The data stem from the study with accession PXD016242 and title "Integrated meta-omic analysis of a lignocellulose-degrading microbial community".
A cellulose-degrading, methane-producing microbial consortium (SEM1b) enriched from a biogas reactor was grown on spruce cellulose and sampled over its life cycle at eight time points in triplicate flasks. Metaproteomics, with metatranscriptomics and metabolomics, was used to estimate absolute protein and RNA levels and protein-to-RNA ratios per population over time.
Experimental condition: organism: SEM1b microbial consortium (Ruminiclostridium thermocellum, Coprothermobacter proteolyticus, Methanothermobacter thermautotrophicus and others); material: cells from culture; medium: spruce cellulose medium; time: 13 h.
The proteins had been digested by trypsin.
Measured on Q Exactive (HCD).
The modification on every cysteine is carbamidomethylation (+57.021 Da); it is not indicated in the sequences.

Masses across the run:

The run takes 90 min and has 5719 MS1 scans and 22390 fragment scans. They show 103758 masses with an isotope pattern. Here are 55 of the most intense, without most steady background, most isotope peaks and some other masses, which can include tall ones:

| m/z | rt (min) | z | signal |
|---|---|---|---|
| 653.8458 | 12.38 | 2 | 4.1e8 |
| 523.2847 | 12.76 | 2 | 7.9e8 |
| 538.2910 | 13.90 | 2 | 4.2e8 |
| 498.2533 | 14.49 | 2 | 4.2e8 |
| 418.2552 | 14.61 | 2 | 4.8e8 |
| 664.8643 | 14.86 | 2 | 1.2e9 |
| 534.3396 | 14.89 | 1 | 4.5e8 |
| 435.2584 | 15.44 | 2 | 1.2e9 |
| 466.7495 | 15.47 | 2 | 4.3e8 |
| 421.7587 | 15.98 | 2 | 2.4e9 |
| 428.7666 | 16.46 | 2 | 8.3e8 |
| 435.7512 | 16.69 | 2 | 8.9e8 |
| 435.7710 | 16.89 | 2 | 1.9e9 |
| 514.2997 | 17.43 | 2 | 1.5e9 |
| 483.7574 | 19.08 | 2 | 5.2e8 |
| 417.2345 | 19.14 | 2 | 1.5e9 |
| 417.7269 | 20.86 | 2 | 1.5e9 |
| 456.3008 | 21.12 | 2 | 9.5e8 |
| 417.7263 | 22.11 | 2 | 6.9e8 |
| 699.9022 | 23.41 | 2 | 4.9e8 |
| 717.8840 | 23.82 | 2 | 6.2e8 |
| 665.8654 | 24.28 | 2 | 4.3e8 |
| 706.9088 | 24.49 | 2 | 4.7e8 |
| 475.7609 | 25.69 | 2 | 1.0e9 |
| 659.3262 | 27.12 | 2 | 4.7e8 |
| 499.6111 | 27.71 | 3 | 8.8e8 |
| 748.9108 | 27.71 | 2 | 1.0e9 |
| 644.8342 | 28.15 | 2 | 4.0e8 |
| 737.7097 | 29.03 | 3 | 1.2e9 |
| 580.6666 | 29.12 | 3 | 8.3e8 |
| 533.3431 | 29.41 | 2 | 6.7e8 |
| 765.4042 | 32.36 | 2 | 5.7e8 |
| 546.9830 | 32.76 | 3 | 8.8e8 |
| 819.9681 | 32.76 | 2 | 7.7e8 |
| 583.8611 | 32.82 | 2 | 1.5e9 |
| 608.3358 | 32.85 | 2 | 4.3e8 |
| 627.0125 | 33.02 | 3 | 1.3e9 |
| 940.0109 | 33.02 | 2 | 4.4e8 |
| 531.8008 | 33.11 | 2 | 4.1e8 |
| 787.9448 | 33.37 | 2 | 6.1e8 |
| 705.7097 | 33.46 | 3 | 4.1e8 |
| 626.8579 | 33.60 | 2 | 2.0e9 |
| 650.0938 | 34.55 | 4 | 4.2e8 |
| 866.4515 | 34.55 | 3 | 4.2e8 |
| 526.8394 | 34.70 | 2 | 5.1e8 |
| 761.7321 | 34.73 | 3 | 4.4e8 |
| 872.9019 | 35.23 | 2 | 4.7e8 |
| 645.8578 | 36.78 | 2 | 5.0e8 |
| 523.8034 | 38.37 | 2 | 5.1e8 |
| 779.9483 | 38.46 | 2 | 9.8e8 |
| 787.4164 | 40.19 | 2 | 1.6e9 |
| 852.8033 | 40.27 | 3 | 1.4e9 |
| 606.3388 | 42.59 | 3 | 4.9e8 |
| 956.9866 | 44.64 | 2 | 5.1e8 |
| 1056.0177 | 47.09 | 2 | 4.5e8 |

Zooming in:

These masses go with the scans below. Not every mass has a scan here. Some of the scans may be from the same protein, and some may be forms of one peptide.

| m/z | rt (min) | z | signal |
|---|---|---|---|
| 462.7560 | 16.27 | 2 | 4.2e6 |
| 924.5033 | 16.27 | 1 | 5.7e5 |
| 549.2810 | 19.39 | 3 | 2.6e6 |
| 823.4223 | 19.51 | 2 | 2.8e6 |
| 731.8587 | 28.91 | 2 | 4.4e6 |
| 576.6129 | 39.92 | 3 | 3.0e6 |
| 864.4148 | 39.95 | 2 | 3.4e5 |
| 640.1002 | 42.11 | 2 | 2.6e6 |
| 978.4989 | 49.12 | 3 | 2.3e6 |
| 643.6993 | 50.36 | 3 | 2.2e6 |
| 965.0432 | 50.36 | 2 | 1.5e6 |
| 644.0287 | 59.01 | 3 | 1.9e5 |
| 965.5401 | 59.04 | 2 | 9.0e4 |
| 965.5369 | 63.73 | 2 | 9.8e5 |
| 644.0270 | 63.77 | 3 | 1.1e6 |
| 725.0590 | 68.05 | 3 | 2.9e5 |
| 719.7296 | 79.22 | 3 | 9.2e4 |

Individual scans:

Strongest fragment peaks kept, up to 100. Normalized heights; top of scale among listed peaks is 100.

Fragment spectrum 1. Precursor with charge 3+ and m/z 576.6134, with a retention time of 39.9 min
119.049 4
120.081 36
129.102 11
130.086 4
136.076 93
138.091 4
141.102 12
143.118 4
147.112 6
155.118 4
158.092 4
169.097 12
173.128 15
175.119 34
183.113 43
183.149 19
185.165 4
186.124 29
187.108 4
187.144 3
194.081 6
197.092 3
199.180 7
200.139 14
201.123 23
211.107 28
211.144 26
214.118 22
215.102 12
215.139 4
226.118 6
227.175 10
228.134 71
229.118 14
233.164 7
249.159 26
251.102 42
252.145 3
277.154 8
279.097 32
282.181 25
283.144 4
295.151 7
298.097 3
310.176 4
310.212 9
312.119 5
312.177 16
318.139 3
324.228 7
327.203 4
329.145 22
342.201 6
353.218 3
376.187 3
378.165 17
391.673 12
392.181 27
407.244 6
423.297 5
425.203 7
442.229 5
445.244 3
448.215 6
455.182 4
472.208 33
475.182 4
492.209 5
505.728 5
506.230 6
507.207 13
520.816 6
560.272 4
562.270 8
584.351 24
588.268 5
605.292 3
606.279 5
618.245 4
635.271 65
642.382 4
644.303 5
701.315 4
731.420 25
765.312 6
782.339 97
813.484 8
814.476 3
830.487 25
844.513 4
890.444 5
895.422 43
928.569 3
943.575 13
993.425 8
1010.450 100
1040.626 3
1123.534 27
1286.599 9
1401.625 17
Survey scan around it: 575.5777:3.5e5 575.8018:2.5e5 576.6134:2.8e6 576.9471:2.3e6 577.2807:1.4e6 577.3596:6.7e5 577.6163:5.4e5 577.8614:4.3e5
Interpreted peaks:
175.119  y1 +R
312.177  y2 +H
472.208  y3 +C
635.271  y4 +Y
318.139  y4^2+
782.339  y5 +F
391.673  y5^2+
895.422  y6 +I
448.215  y6^2+
1010.450  y7 +D
505.728  y7^2+
1123.534  y8 +I
562.270  y8^2+
1286.599  y9 +Y
1401.625  y10 +D
701.315  y10^2+
228.134  b2 +LN
327.203  b3 +V
442.229  b4 +D
605.292  b5 +Y
158.092  y1-NH3
295.151  y2-NH3
455.182  y3-NH3
618.245  y4-NH3
765.312  y5-NH3
993.425  y7-NH3
211.107  b2-NH3
310.176  b3-NH3
425.203  b4-NH3
588.268  b5-NH3
200.139  a2
186.124  internal NV-CO
187.108  internal VD-CO
201.123  internal ID-CO
214.118  internal NV
215.102  internal VD
229.118  internal ID
249.159  internal YI-CO
251.102  internal DY-CO
277.154  internal YI
279.097  internal DY
298.097  internal CH
329.145  internal NVD
342.201  internal IDI
376.187  internal DIF
378.165  internal VDY
392.181  internal DYI
492.209  internal NVDY
507.207  internal DYID
120.081  F immonium
136.076  Y immonium
506.230  y7^2+ 13C
Top hit: LNVDYIDIFYCHR, 99%
From: Aldo/keto reductase (Cthe_0283, A3DC43, Acetivibrio thermocellus)

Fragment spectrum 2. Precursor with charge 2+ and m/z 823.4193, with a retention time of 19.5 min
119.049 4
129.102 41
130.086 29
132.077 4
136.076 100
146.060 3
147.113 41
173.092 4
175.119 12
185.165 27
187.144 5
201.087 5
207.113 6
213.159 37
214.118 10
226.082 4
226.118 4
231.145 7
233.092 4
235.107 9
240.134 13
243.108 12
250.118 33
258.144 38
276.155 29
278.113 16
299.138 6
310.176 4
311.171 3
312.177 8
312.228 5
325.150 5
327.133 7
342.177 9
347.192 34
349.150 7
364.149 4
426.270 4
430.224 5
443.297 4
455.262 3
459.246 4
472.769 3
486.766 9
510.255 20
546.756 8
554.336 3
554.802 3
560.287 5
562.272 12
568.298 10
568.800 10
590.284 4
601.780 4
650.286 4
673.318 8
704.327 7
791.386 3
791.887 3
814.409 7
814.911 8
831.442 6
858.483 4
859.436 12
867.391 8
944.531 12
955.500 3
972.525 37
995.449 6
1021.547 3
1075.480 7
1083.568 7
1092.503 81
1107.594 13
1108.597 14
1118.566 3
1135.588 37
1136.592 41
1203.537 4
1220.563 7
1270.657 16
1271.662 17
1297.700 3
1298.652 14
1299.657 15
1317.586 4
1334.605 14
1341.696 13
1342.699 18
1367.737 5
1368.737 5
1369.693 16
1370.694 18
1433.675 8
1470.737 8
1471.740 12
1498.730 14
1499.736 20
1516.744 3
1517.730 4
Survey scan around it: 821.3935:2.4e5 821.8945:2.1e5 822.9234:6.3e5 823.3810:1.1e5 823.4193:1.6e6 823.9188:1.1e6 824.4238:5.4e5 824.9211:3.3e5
Interpreted peaks:
175.119  y1 +R
312.177  y2 +H
459.246  y3 +F
590.284  y4 +M
704.327  y5 +N
867.391  y6 +Y
995.449  y7 +Q
1092.503  y8 +P
546.756  y8^2+
1220.563  y9 +Q
1334.605  y10 +N
1433.675  y11 +V
213.159  b2 +IV
312.228  b3 +V
426.270  b4 +N
1075.480  y8-NH3
1203.537  y9-NH3
1317.586  y10-NH3
185.165  a2
814.409  precursor-H2O^2+
342.177  internal VNQ
136.076  Y immonium
814.911  precursor-H2O^2+ 13C
Top hit: IVVNQPQYNMFHR, 99%
From: Aldo/keto reductase (Cthe_0283, A3DC43, Acetivibrio thermocellus)
Probably mixed in: NYAGRPSLLYYAEK, 2+, precursor 822.92. Ions: y1 147.113, y2 276.155, b2 278.113, y3 347.192, b3 349.150, y4 510.255, b5 562.272, y5 673.318, b8 859.436, b9 972.525, y9 1083.568, b10 1135.588, b11 1298.652, y12 1367.737, b12 1369.693, b13 1498.730

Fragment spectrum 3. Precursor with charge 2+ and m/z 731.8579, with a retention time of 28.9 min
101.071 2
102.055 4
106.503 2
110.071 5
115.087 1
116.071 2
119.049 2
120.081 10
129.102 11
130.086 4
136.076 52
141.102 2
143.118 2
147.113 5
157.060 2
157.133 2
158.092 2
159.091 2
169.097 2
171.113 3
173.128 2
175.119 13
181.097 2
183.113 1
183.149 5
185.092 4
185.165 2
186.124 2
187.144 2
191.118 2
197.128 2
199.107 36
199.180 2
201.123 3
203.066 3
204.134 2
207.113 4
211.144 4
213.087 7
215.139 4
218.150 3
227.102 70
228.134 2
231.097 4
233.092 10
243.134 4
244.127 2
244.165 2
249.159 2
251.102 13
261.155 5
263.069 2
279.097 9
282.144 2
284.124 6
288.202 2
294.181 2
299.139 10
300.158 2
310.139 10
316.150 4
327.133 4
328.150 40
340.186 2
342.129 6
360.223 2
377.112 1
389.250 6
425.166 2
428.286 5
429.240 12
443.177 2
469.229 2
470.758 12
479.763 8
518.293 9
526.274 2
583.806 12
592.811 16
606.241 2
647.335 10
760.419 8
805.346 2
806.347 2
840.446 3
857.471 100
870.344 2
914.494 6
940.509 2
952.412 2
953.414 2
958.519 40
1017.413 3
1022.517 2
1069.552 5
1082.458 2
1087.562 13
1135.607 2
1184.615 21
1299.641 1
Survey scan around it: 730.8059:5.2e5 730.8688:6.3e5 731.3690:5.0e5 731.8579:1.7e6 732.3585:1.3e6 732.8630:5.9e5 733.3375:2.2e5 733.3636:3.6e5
Interpreted peaks:
175.119  y1 +R
288.202  y2 +L
389.250  y3 +T
518.293  y4 +E
647.335  y5 +E
760.419  y6 +L
857.471  y7 +P
429.240  y7^2+
958.519  y8 +T
479.763  y8^2+
1087.562  y9 +E
1184.615  y10 +P
592.811  y10^2+
1299.641  y11 +D
279.097  b2 +YD
606.241  b5 +PET
158.092  y1-NH3
840.446  y7-NH3
940.509  y8-H2O
470.758  y8-H2O^2+
1069.552  y9-H2O
583.806  y10-H2O^2+
251.102  a2
171.113  internal TP-CO
181.097  internal TP-H2O
183.149  internal PL-CO
185.092  internal DP-CO
187.144  internal TL-CO
197.128  internal TL-H2O
199.107  internal TP
211.144  internal PL
213.087  internal DP
215.139  internal TL
227.102  internal PE
231.097  internal ET
243.134  internal LE
310.139  internal PET-H2O
328.150  internal PET
340.186  internal PLE
342.129  internal DPE
443.177  internal DPET
469.229  internal PLEE
102.055  E immonium
136.076  Y immonium
Top hit: YDPETPLEETLR, 99%
From: Aldo/keto reductase (Cthe_0283, A3DC43, Acetivibrio thermocellus)

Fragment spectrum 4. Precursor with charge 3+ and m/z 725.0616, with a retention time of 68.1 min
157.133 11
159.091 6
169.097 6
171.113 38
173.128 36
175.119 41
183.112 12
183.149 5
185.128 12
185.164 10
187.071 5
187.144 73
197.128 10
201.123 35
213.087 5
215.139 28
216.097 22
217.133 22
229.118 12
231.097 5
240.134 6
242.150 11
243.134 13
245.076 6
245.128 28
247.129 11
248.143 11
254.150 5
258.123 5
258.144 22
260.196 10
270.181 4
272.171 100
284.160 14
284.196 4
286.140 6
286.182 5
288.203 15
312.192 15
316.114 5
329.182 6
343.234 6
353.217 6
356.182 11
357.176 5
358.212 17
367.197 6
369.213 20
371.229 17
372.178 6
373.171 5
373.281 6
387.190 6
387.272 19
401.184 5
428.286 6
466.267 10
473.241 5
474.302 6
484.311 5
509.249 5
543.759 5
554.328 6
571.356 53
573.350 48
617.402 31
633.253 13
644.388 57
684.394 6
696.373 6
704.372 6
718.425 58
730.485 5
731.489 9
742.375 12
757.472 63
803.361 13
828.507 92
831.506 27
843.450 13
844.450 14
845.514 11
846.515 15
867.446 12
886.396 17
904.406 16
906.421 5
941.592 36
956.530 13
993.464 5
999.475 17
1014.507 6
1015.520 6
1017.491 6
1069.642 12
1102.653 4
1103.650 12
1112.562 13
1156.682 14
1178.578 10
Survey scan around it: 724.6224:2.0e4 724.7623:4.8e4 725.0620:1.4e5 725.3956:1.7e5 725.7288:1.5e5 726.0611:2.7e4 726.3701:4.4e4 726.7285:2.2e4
Interpreted peaks:
175.119  y1 +R
288.203  y2 +L
387.272  y3 +V
573.350  y4 +W
644.388  y5 +A
757.472  y6 +I
828.507  y7 +A
941.592  y8 +L
1069.642  y9 +Q
1156.682  y10 +S
171.113  b2 +AV
242.150  b3 +A
357.176  b4 +D
633.253  b6 +EM[+15.9949]
803.361  b8 +GI
904.406  b9 +T
1017.491  b10 +L
886.396  b9-H2O
999.475  b10-H2O
329.182  a4
286.140  internal VAD
316.114  internal ADE
159.091  W immonium
Top hit: AVADEM[+15.9949]GITLSQLAIAWVLR, 99%
From: Aldo/keto reductase (Cthe_0283, A3DC43, Acetivibrio thermocellus)

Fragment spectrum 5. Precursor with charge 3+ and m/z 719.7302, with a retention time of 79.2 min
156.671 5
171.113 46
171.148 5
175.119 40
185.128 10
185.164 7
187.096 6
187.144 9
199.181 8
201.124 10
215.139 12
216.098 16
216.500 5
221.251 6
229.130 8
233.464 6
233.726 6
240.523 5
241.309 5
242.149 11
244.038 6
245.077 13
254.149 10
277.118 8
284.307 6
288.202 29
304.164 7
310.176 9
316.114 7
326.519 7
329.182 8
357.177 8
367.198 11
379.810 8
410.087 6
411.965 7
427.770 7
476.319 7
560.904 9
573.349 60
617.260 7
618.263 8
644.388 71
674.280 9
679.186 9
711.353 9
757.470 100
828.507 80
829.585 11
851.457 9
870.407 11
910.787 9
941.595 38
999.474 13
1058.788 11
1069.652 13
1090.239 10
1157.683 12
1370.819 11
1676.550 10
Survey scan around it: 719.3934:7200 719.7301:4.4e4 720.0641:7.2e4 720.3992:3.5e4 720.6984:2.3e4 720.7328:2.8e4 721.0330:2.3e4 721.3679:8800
Relative to scan 4, this peptide measures about 15.99 Da lighter. The peaks in common include scan 4's y1, y2, y4, y5, y6, y7, y8 and y9. Moved by the same mass: that scan's b6 to 617.260.
Interpreted peaks:
175.119  y1 +R
288.202  y2 +L
573.349  y4 +WV
644.388  y5 +A
757.470  y6 +I
828.507  y7 +A
941.595  y8 +L
1069.652  y9 +Q
1370.819  y12 +TLS
171.113  b2 +AV
242.149  b3 +A
357.177  b4 +D
617.260  b6 +EM
674.280  b7 +G
870.407  b9-H2O
329.182  a4
185.128  internal LA
187.144  internal IT-CO
201.124  internal LS
215.139  internal IT
216.098  internal SQ
245.077  internal DE
316.114  internal ADE
Top hit: AVADEMGITLSQLAIAWVLR, 99%
From: Aldo/keto reductase (Cthe_0283, A3DC43, Acetivibrio thermocellus)

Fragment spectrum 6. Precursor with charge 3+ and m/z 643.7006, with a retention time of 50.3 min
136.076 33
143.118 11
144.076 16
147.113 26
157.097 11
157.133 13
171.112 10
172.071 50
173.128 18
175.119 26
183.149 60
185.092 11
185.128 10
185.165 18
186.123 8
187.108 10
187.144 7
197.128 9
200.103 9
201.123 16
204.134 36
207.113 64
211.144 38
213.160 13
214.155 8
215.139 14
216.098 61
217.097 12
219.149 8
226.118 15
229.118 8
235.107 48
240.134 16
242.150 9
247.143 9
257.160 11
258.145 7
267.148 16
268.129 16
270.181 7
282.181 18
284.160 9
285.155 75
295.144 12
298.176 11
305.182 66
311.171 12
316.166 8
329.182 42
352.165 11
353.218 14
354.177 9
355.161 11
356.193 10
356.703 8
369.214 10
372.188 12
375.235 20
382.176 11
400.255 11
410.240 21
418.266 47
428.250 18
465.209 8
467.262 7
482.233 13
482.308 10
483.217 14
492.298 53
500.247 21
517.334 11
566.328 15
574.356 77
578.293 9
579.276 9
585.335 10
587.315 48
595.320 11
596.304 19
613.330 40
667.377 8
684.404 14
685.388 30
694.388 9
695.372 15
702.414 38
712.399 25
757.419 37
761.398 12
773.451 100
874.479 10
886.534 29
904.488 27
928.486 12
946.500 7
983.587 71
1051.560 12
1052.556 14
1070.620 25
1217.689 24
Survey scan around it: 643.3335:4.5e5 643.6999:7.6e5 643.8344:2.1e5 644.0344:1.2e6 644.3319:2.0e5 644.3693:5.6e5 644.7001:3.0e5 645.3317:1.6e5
Interpreted peaks:
147.113  y1 +K
204.134  y2 +G
305.182  y3 +T
418.266  y4 +L
517.334  y5 +V
574.356  y6 +G
702.414  y7 +Q
773.451  y8 +A
886.534  y9 +L
983.587  y10 +P
492.298  y10^2+
1070.620  y11 +S
1217.689  y12 +F
172.071  b2 +NG
285.155  b3 +I
372.188  b4 +S
500.247  b5 +Q
613.330  b6 +I
712.399  b7 +V
946.500  b9 +FS
186.123  y2-H2O
187.108  y2-NH3
400.255  y4-H2O
201.123  y4-NH3^2+
684.404  y7-H2O
685.388  y7-NH3
267.148  b3-H2O
268.129  b3-NH3
354.177  b4-H2O
355.161  b4-NH3
482.233  b5-H2O
483.217  b5-NH3
595.320  b6-H2O
596.304  b6-NH3
694.388  b7-H2O
695.372  b7-NH3
928.486  b9-H2O
144.076  a2
257.160  a3
585.335  a6
143.118  internal GI-CO
157.097  internal GV
157.133  internal LA-CO
171.112  internal GI
183.149  internal PL-CO
185.092  internal SP
185.128  internal LA
185.165  internal IV-CO
187.144  internal LT-CO
197.128  internal LT-H2O
200.103  internal AQ
207.113  internal FS-CO
211.144  internal PL
213.160  internal IV
214.155  internal QI-CO
215.139  internal LT
216.098  internal SQ
217.097  internal FS-H2O
219.149  internal VF-CO
235.107  internal FS
240.134  internal GIS-H2O
242.150  internal QI
247.143  internal VF
258.145  internal GIS
270.181  internal GVL
282.181  internal PLA
298.176  internal SPL
311.171  internal ISQ-H2O
329.182  internal ISQ
356.193  internal AQGV
369.214  internal SPLA
410.240  internal PLAQ
428.250  internal SQIV
467.262  internal PLAQG
566.328  internal PLAQGV
Top hit: NGISQIVFSPLAQGVLTGK, 99%
From: Aldo/keto reductase (Cthe_0283, A3DC43, Acetivibrio thermocellus)

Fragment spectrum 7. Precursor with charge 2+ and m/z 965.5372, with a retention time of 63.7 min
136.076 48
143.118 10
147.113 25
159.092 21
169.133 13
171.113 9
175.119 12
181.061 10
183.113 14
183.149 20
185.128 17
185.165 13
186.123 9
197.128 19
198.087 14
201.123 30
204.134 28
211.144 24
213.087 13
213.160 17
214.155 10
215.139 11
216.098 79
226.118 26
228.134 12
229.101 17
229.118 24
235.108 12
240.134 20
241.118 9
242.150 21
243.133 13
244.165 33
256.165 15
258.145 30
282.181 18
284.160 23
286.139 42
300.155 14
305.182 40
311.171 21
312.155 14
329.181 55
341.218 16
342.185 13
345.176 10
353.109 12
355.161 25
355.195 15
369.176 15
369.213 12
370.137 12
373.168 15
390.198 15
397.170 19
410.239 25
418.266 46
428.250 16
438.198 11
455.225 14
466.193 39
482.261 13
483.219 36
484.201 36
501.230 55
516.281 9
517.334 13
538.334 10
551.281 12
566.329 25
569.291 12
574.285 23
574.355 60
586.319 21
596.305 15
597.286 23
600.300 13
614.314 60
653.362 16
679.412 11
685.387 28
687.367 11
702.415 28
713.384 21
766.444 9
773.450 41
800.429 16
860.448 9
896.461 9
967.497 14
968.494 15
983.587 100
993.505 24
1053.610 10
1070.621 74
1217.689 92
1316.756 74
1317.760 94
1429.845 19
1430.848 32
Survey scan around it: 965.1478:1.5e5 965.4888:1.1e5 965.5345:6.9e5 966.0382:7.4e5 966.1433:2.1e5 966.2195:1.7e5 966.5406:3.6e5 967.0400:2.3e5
Against scan 6, this peptide measures about 0.98 Da heavier. Recurring here: scan 6's y4, y5, y6, y7, y8, y10, y11 and y12. Moved by the same mass: scan 6's b3 to 286.139, b4 to 373.168, b5 to 501.230, b6 to 614.314, b7 to 713.384.
Interpreted peaks:
147.113  y1 +K
204.134  y2 +G
305.182  y3 +T
418.266  y4 +L
517.334  y5 +V
574.355  y6 +G
702.415  y7 +Q
773.450  y8 +A
983.587  y10 +PL
1070.621  y11 +S
1217.689  y12 +F
1316.756  y13 +V
1429.845  y14 +I
286.139  b3 +N[+0.9840]GI
373.168  b4 +S
501.230  b5 +Q
614.314  b6 +I
713.384  b7 +V
860.448  b8 +F
186.123  y2-H2O
685.387  y7-NH3
355.161  b4-H2O
483.219  b5-H2O
484.201  b5-NH3
596.305  b6-H2O
597.286  b6-NH3
258.145  a3
345.176  a4
586.319  a6
143.118  internal GI-CO
171.113  internal GI
183.113  internal IS-H2O
183.149  internal PL-CO
185.128  internal LA
185.165  internal IV-CO
197.128  internal LT-H2O
198.087  internal SQ-H2O
201.123  internal IS
211.144  internal PL
213.160  internal IV
214.155  internal QI-CO
215.139  internal LT
216.098  internal SQ
235.108  internal FS
242.150  internal QI
282.181  internal PLA
311.171  internal ISQ-H2O
329.181  internal ISQ
341.218  internal QIV
369.213  internal SPLA
410.239  internal PLAQ
428.250  internal SQIV
566.329  internal PLAQGV
1317.760  y13 13C
1430.848  y14 13C
Top hit: N[+0.9840]GISQIVFSPLAQGVLTGK, 98%
From: Aldo/keto reductase (Cthe_0283, A3DC43, Acetivibrio thermocellus)

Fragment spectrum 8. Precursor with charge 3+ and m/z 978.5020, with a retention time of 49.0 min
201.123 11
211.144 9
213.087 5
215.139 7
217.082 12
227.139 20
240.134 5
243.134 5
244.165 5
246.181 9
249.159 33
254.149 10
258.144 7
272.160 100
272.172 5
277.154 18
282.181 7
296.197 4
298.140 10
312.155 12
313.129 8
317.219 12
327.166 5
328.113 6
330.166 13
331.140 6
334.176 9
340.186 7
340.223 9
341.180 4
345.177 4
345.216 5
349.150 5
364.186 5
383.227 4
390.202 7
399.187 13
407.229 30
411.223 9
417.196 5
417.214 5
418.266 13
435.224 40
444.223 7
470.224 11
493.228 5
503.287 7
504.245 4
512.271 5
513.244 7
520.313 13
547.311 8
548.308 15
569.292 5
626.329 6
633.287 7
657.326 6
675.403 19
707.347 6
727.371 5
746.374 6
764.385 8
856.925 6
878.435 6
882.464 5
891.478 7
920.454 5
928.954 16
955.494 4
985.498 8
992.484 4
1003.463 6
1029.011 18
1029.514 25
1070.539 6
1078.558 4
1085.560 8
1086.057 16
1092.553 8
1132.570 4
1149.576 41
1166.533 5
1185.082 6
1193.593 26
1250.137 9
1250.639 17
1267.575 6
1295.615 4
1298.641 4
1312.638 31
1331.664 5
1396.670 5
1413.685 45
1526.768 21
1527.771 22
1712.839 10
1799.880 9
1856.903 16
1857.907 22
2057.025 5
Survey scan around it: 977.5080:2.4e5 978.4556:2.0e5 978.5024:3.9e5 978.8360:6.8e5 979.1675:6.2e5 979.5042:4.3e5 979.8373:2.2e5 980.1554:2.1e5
Interpreted peaks:
246.181  y2 +VK
317.219  y3 +A
418.266  y4 +T
547.311  y5 +E
675.403  y6 +K
891.478  y8 +TD
1092.553  y10 +NS
1149.576  y11 +G
1312.638  y12 +Y
1413.685  y13 +T
707.347  y13^2+
1526.768  y14 +L
1712.839  y15 +W
856.925  y15^2+
1799.880  y16 +S
1856.903  y17 +G
928.954  y17^2+
985.498  y18^2+ +L
2057.025  y19 +S
1029.011  y19^2+
1085.560  y20^2+ +I
1193.593  y22^2+ +SE
1250.137  y23^2+ +I
1331.664  y24^2+ +Y
272.160  b3 +TGL
435.224  b4 +Y
548.308  b5 +I
764.385  b7 +SE
201.123  y4-NH3^2+
1295.615  y12-NH3
1396.670  y13-NH3
254.149  b3-H2O
417.214  b4-H2O
746.374  b7-H2O
1185.082  b22-H2O^2+
244.165  a3
407.229  a4
520.313  a5
215.139  internal LT
217.082  internal SE
240.134  internal KE-H2O
243.134  internal EI
249.159  internal LY-CO
258.144  internal KE
277.154  internal LY
312.155  internal ISE-H2O
313.129  internal GSW-H2O
327.166  internal TDK-H2O
330.166  internal ISE
331.140  internal GSW
334.176  internal GLY
345.177  internal TDK
364.186  internal YIS
417.196  internal SEIS
444.223  internal LGSW
493.228  internal YISE
1029.514  y19^2+ 13C
1086.057  y20^2+ 13C
1250.639  y23^2+ 13C
1527.771  y14 13C
1857.907  y17 13C
Top hit: TGLYISEISLGSWLTYGNSTDKETAVK, 99%
From: Aldo/keto reductase (Cthe_0283, A3DC43, Acetivibrio thermocellus)

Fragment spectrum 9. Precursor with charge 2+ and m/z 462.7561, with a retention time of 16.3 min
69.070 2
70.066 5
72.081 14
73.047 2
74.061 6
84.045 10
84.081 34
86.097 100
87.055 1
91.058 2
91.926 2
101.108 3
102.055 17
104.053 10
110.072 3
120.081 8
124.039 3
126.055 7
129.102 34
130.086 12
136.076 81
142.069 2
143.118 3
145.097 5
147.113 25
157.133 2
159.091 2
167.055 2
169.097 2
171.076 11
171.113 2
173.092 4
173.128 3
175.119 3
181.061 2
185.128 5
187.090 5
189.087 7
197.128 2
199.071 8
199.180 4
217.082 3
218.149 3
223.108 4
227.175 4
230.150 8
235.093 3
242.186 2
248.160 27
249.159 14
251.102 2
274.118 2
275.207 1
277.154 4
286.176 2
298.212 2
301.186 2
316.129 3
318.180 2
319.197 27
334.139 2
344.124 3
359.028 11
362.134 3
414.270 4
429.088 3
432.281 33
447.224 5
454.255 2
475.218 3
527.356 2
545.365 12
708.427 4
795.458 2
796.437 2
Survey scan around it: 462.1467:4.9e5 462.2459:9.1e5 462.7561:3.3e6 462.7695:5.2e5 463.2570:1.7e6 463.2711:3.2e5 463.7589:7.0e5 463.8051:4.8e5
Interpreted peaks:
147.113  y1 +K
248.160  y2 +T
319.197  y3 +A
432.281  y4 +L
545.365  y5 +I
708.427  y6 +Y
795.458  y7 +S
217.082  b2 +ES
129.102  y1-H2O
130.086  y1-NH3
230.150  y2-H2O
301.186  y3-H2O
414.270  y4-H2O
527.356  y5-H2O
199.071  b2-H2O
362.134  b3-H2O
475.218  b4-H2O
102.055  a1
189.087  a2
145.097  internal AT-CO
157.133  internal LA-CO
173.092  internal AT
185.128  internal LA
199.180  internal IL-CO
223.108  internal SY-CO
227.175  internal IL
249.159  internal YI-CO
251.102  internal SY
277.154  internal YI
286.176  internal LAT
298.212  internal ILA
74.061  T immonium
84.045  E-H2O immonium
84.081  K-NH3 immonium
86.097  L/I immonium
101.108  K immonium
136.076  Y immonium
Top hit: ESYILATK, 99%
From: Aldo/keto reductase (Cthe_0283, A3DC43, Acetivibrio thermocellus)

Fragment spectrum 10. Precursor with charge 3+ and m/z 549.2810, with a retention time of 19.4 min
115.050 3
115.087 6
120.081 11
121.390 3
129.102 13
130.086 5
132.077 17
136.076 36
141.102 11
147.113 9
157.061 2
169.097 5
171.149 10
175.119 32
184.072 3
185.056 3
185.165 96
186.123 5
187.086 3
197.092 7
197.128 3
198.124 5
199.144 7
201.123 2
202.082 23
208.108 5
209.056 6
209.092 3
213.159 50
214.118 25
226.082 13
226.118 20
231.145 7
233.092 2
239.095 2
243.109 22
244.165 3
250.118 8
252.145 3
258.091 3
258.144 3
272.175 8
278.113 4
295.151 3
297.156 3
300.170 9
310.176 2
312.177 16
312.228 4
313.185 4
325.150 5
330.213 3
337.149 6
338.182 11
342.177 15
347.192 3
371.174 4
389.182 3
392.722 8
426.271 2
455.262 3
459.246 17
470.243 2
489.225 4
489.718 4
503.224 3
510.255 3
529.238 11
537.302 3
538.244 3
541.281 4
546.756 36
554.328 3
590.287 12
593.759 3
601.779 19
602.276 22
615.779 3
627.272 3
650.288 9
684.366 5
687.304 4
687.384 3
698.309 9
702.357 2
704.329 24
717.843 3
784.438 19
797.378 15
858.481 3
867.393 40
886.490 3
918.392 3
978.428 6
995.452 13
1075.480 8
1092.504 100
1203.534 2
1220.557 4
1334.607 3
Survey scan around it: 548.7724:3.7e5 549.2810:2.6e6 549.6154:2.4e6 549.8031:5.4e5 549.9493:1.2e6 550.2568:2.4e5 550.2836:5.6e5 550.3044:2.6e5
Same neutral mass as scan 2, at another charge and at about the same time. Recurring here: that scan's y4, y5, y6, y7, y8, y8^2+, y9 and y10.
Interpreted peaks:
175.119  y1 +R
312.177  y2 +H
459.246  y3 +F
590.287  y4 +M
704.329  y5 +N
867.393  y6 +Y
995.452  y7 +Q
1092.504  y8 +P
546.756  y8^2+
1220.557  y9 +Q
1334.607  y10 +N
213.159  b2 +IV
312.228  b3 +V
426.271  b4 +N
554.328  b5 +Q
295.151  y2-NH3
687.304  y5-NH3
978.428  y7-NH3
489.718  y7-NH3^2+
1075.480  y8-NH3
538.244  y8-NH3^2+
1203.534  y9-NH3
602.276  y9-NH3^2+
537.302  b5-NH3
185.165  a2
171.149  internal VV-CO
186.123  internal VN-CO
198.124  internal QP-CO
199.144  internal VV
214.118  internal VN
226.118  internal QP
243.109  internal NQ
250.118  internal YN-CO
278.113  internal YN
313.185  internal VVN
342.177  internal VNQ
389.182  internal PQY
503.224  internal PQYN
120.081  F immonium
136.076  Y immonium
Top hit: IVVNQPQYNMFHR, 99%
From: Aldo/keto reductase (Cthe_0283, A3DC43, Acetivibrio thermocellus)

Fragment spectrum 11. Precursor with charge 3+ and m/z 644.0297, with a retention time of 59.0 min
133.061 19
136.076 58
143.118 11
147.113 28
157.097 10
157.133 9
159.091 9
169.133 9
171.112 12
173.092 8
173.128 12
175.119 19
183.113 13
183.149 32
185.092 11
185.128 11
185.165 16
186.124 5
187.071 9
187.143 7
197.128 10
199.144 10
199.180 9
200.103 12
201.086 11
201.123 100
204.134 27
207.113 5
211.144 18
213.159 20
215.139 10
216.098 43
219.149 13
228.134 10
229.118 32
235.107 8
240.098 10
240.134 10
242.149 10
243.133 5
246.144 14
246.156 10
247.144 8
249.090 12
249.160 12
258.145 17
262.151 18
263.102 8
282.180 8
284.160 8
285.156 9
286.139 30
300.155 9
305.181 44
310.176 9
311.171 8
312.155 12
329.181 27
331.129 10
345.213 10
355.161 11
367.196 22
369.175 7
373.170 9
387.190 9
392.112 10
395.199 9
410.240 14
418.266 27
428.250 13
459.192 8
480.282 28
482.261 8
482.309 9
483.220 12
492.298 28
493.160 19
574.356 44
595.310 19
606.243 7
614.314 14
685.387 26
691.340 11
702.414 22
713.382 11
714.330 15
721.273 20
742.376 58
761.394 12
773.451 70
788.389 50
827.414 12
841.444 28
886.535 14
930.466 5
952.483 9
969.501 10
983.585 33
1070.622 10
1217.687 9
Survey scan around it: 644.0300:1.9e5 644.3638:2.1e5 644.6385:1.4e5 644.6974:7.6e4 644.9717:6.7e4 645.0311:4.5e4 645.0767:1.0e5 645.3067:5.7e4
Same neutral mass as scan 7, at another charge, but 5 min earlier. The peaks in common include that scan's y3, y4, y6, y7, y8, y10, y11 and y12.
Interpreted peaks:
147.113  y1 +K
204.134  y2 +G
305.181  y3 +T
418.266  y4 +L
574.356  y6 +GV
702.414  y7 +Q
773.451  y8 +A
886.535  y9 +L
983.585  y10 +P
492.298  y10^2+
1070.622  y11 +S
1217.687  y12 +F
286.139  b3 +N[+0.9840]GI
373.170  b4 +S
614.314  b6 +QI
713.382  b7 +V
186.124  y2-H2O
201.123  y4-NH3^2+
685.387  y7-NH3
355.161  b4-H2O
483.220  b5-H2O
258.145  a3
282.180  internal PLA
285.156  internal QGV
311.171  internal ISQ-H2O
329.181  internal ISQ
410.240  internal PLAQ
428.250  internal SQIV
Top hit: N[+0.9840]GISQIVFSPLAQGVLTGK, 95%
From: Aldo/keto reductase (Cthe_0283, A3DC43, Acetivibrio thermocellus)

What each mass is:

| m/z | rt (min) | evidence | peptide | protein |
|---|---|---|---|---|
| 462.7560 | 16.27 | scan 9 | ESYILATK | Aldo/keto reductase (A3DC43) |
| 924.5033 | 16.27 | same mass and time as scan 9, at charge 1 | ESYILATK | Aldo/keto reductase (A3DC43) |
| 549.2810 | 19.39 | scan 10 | IVVNQPQYNMFHR | Aldo/keto reductase (A3DC43) |
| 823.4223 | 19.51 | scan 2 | IVVNQPQYNMFHR | Aldo/keto reductase (A3DC43) |
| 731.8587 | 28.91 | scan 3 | YDPETPLEETLR | Aldo/keto reductase (A3DC43) |
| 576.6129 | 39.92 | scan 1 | LNVDYIDIFYCHR | Aldo/keto reductase (A3DC43) |
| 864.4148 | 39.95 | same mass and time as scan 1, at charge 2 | LNVDYIDIFYCHR | Aldo/keto reductase (A3DC43) |
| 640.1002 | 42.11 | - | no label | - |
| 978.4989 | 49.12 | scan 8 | TGLYISEISLGSWLTYGNSTDKETAVK | Aldo/keto reductase (A3DC43) |
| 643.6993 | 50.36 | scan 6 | NGISQIVFSPLAQGVLTGK | Aldo/keto reductase (A3DC43) |
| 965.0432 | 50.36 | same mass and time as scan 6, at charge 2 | NGISQIVFSPLAQGVLTGK | Aldo/keto reductase (A3DC43) |
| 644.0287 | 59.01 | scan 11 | N[+0.9840]GISQIVFSPLAQGVLTGK | Aldo/keto reductase (A3DC43) |
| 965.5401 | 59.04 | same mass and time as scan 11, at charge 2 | N[+0.9840]GISQIVFSPLAQGVLTGK | Aldo/keto reductase (A3DC43) |
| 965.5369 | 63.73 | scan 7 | N[+0.9840]GISQIVFSPLAQGVLTGK | Aldo/keto reductase (A3DC43) |
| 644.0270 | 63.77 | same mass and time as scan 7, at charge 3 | N[+0.9840]GISQIVFSPLAQGVLTGK | Aldo/keto reductase (A3DC43) |
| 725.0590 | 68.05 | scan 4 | AVADEM[+15.9949]GITLSQLAIAWVLR | Aldo/keto reductase (A3DC43) |
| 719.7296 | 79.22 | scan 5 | AVADEMGITLSQLAIAWVLR | Aldo/keto reductase (A3DC43) |

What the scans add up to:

- Scans 1, 2, 3, 4, 5, 6, 7, 8, 9, 10 and 11: 7 peptides of Aldo/keto reductase (Cthe_0283, A3DC43, Acetivibrio thermocellus). These scans cover residues 9-35, 73-80, 110-134, 173-185, 198-216 and 255-274 of its 315 residues.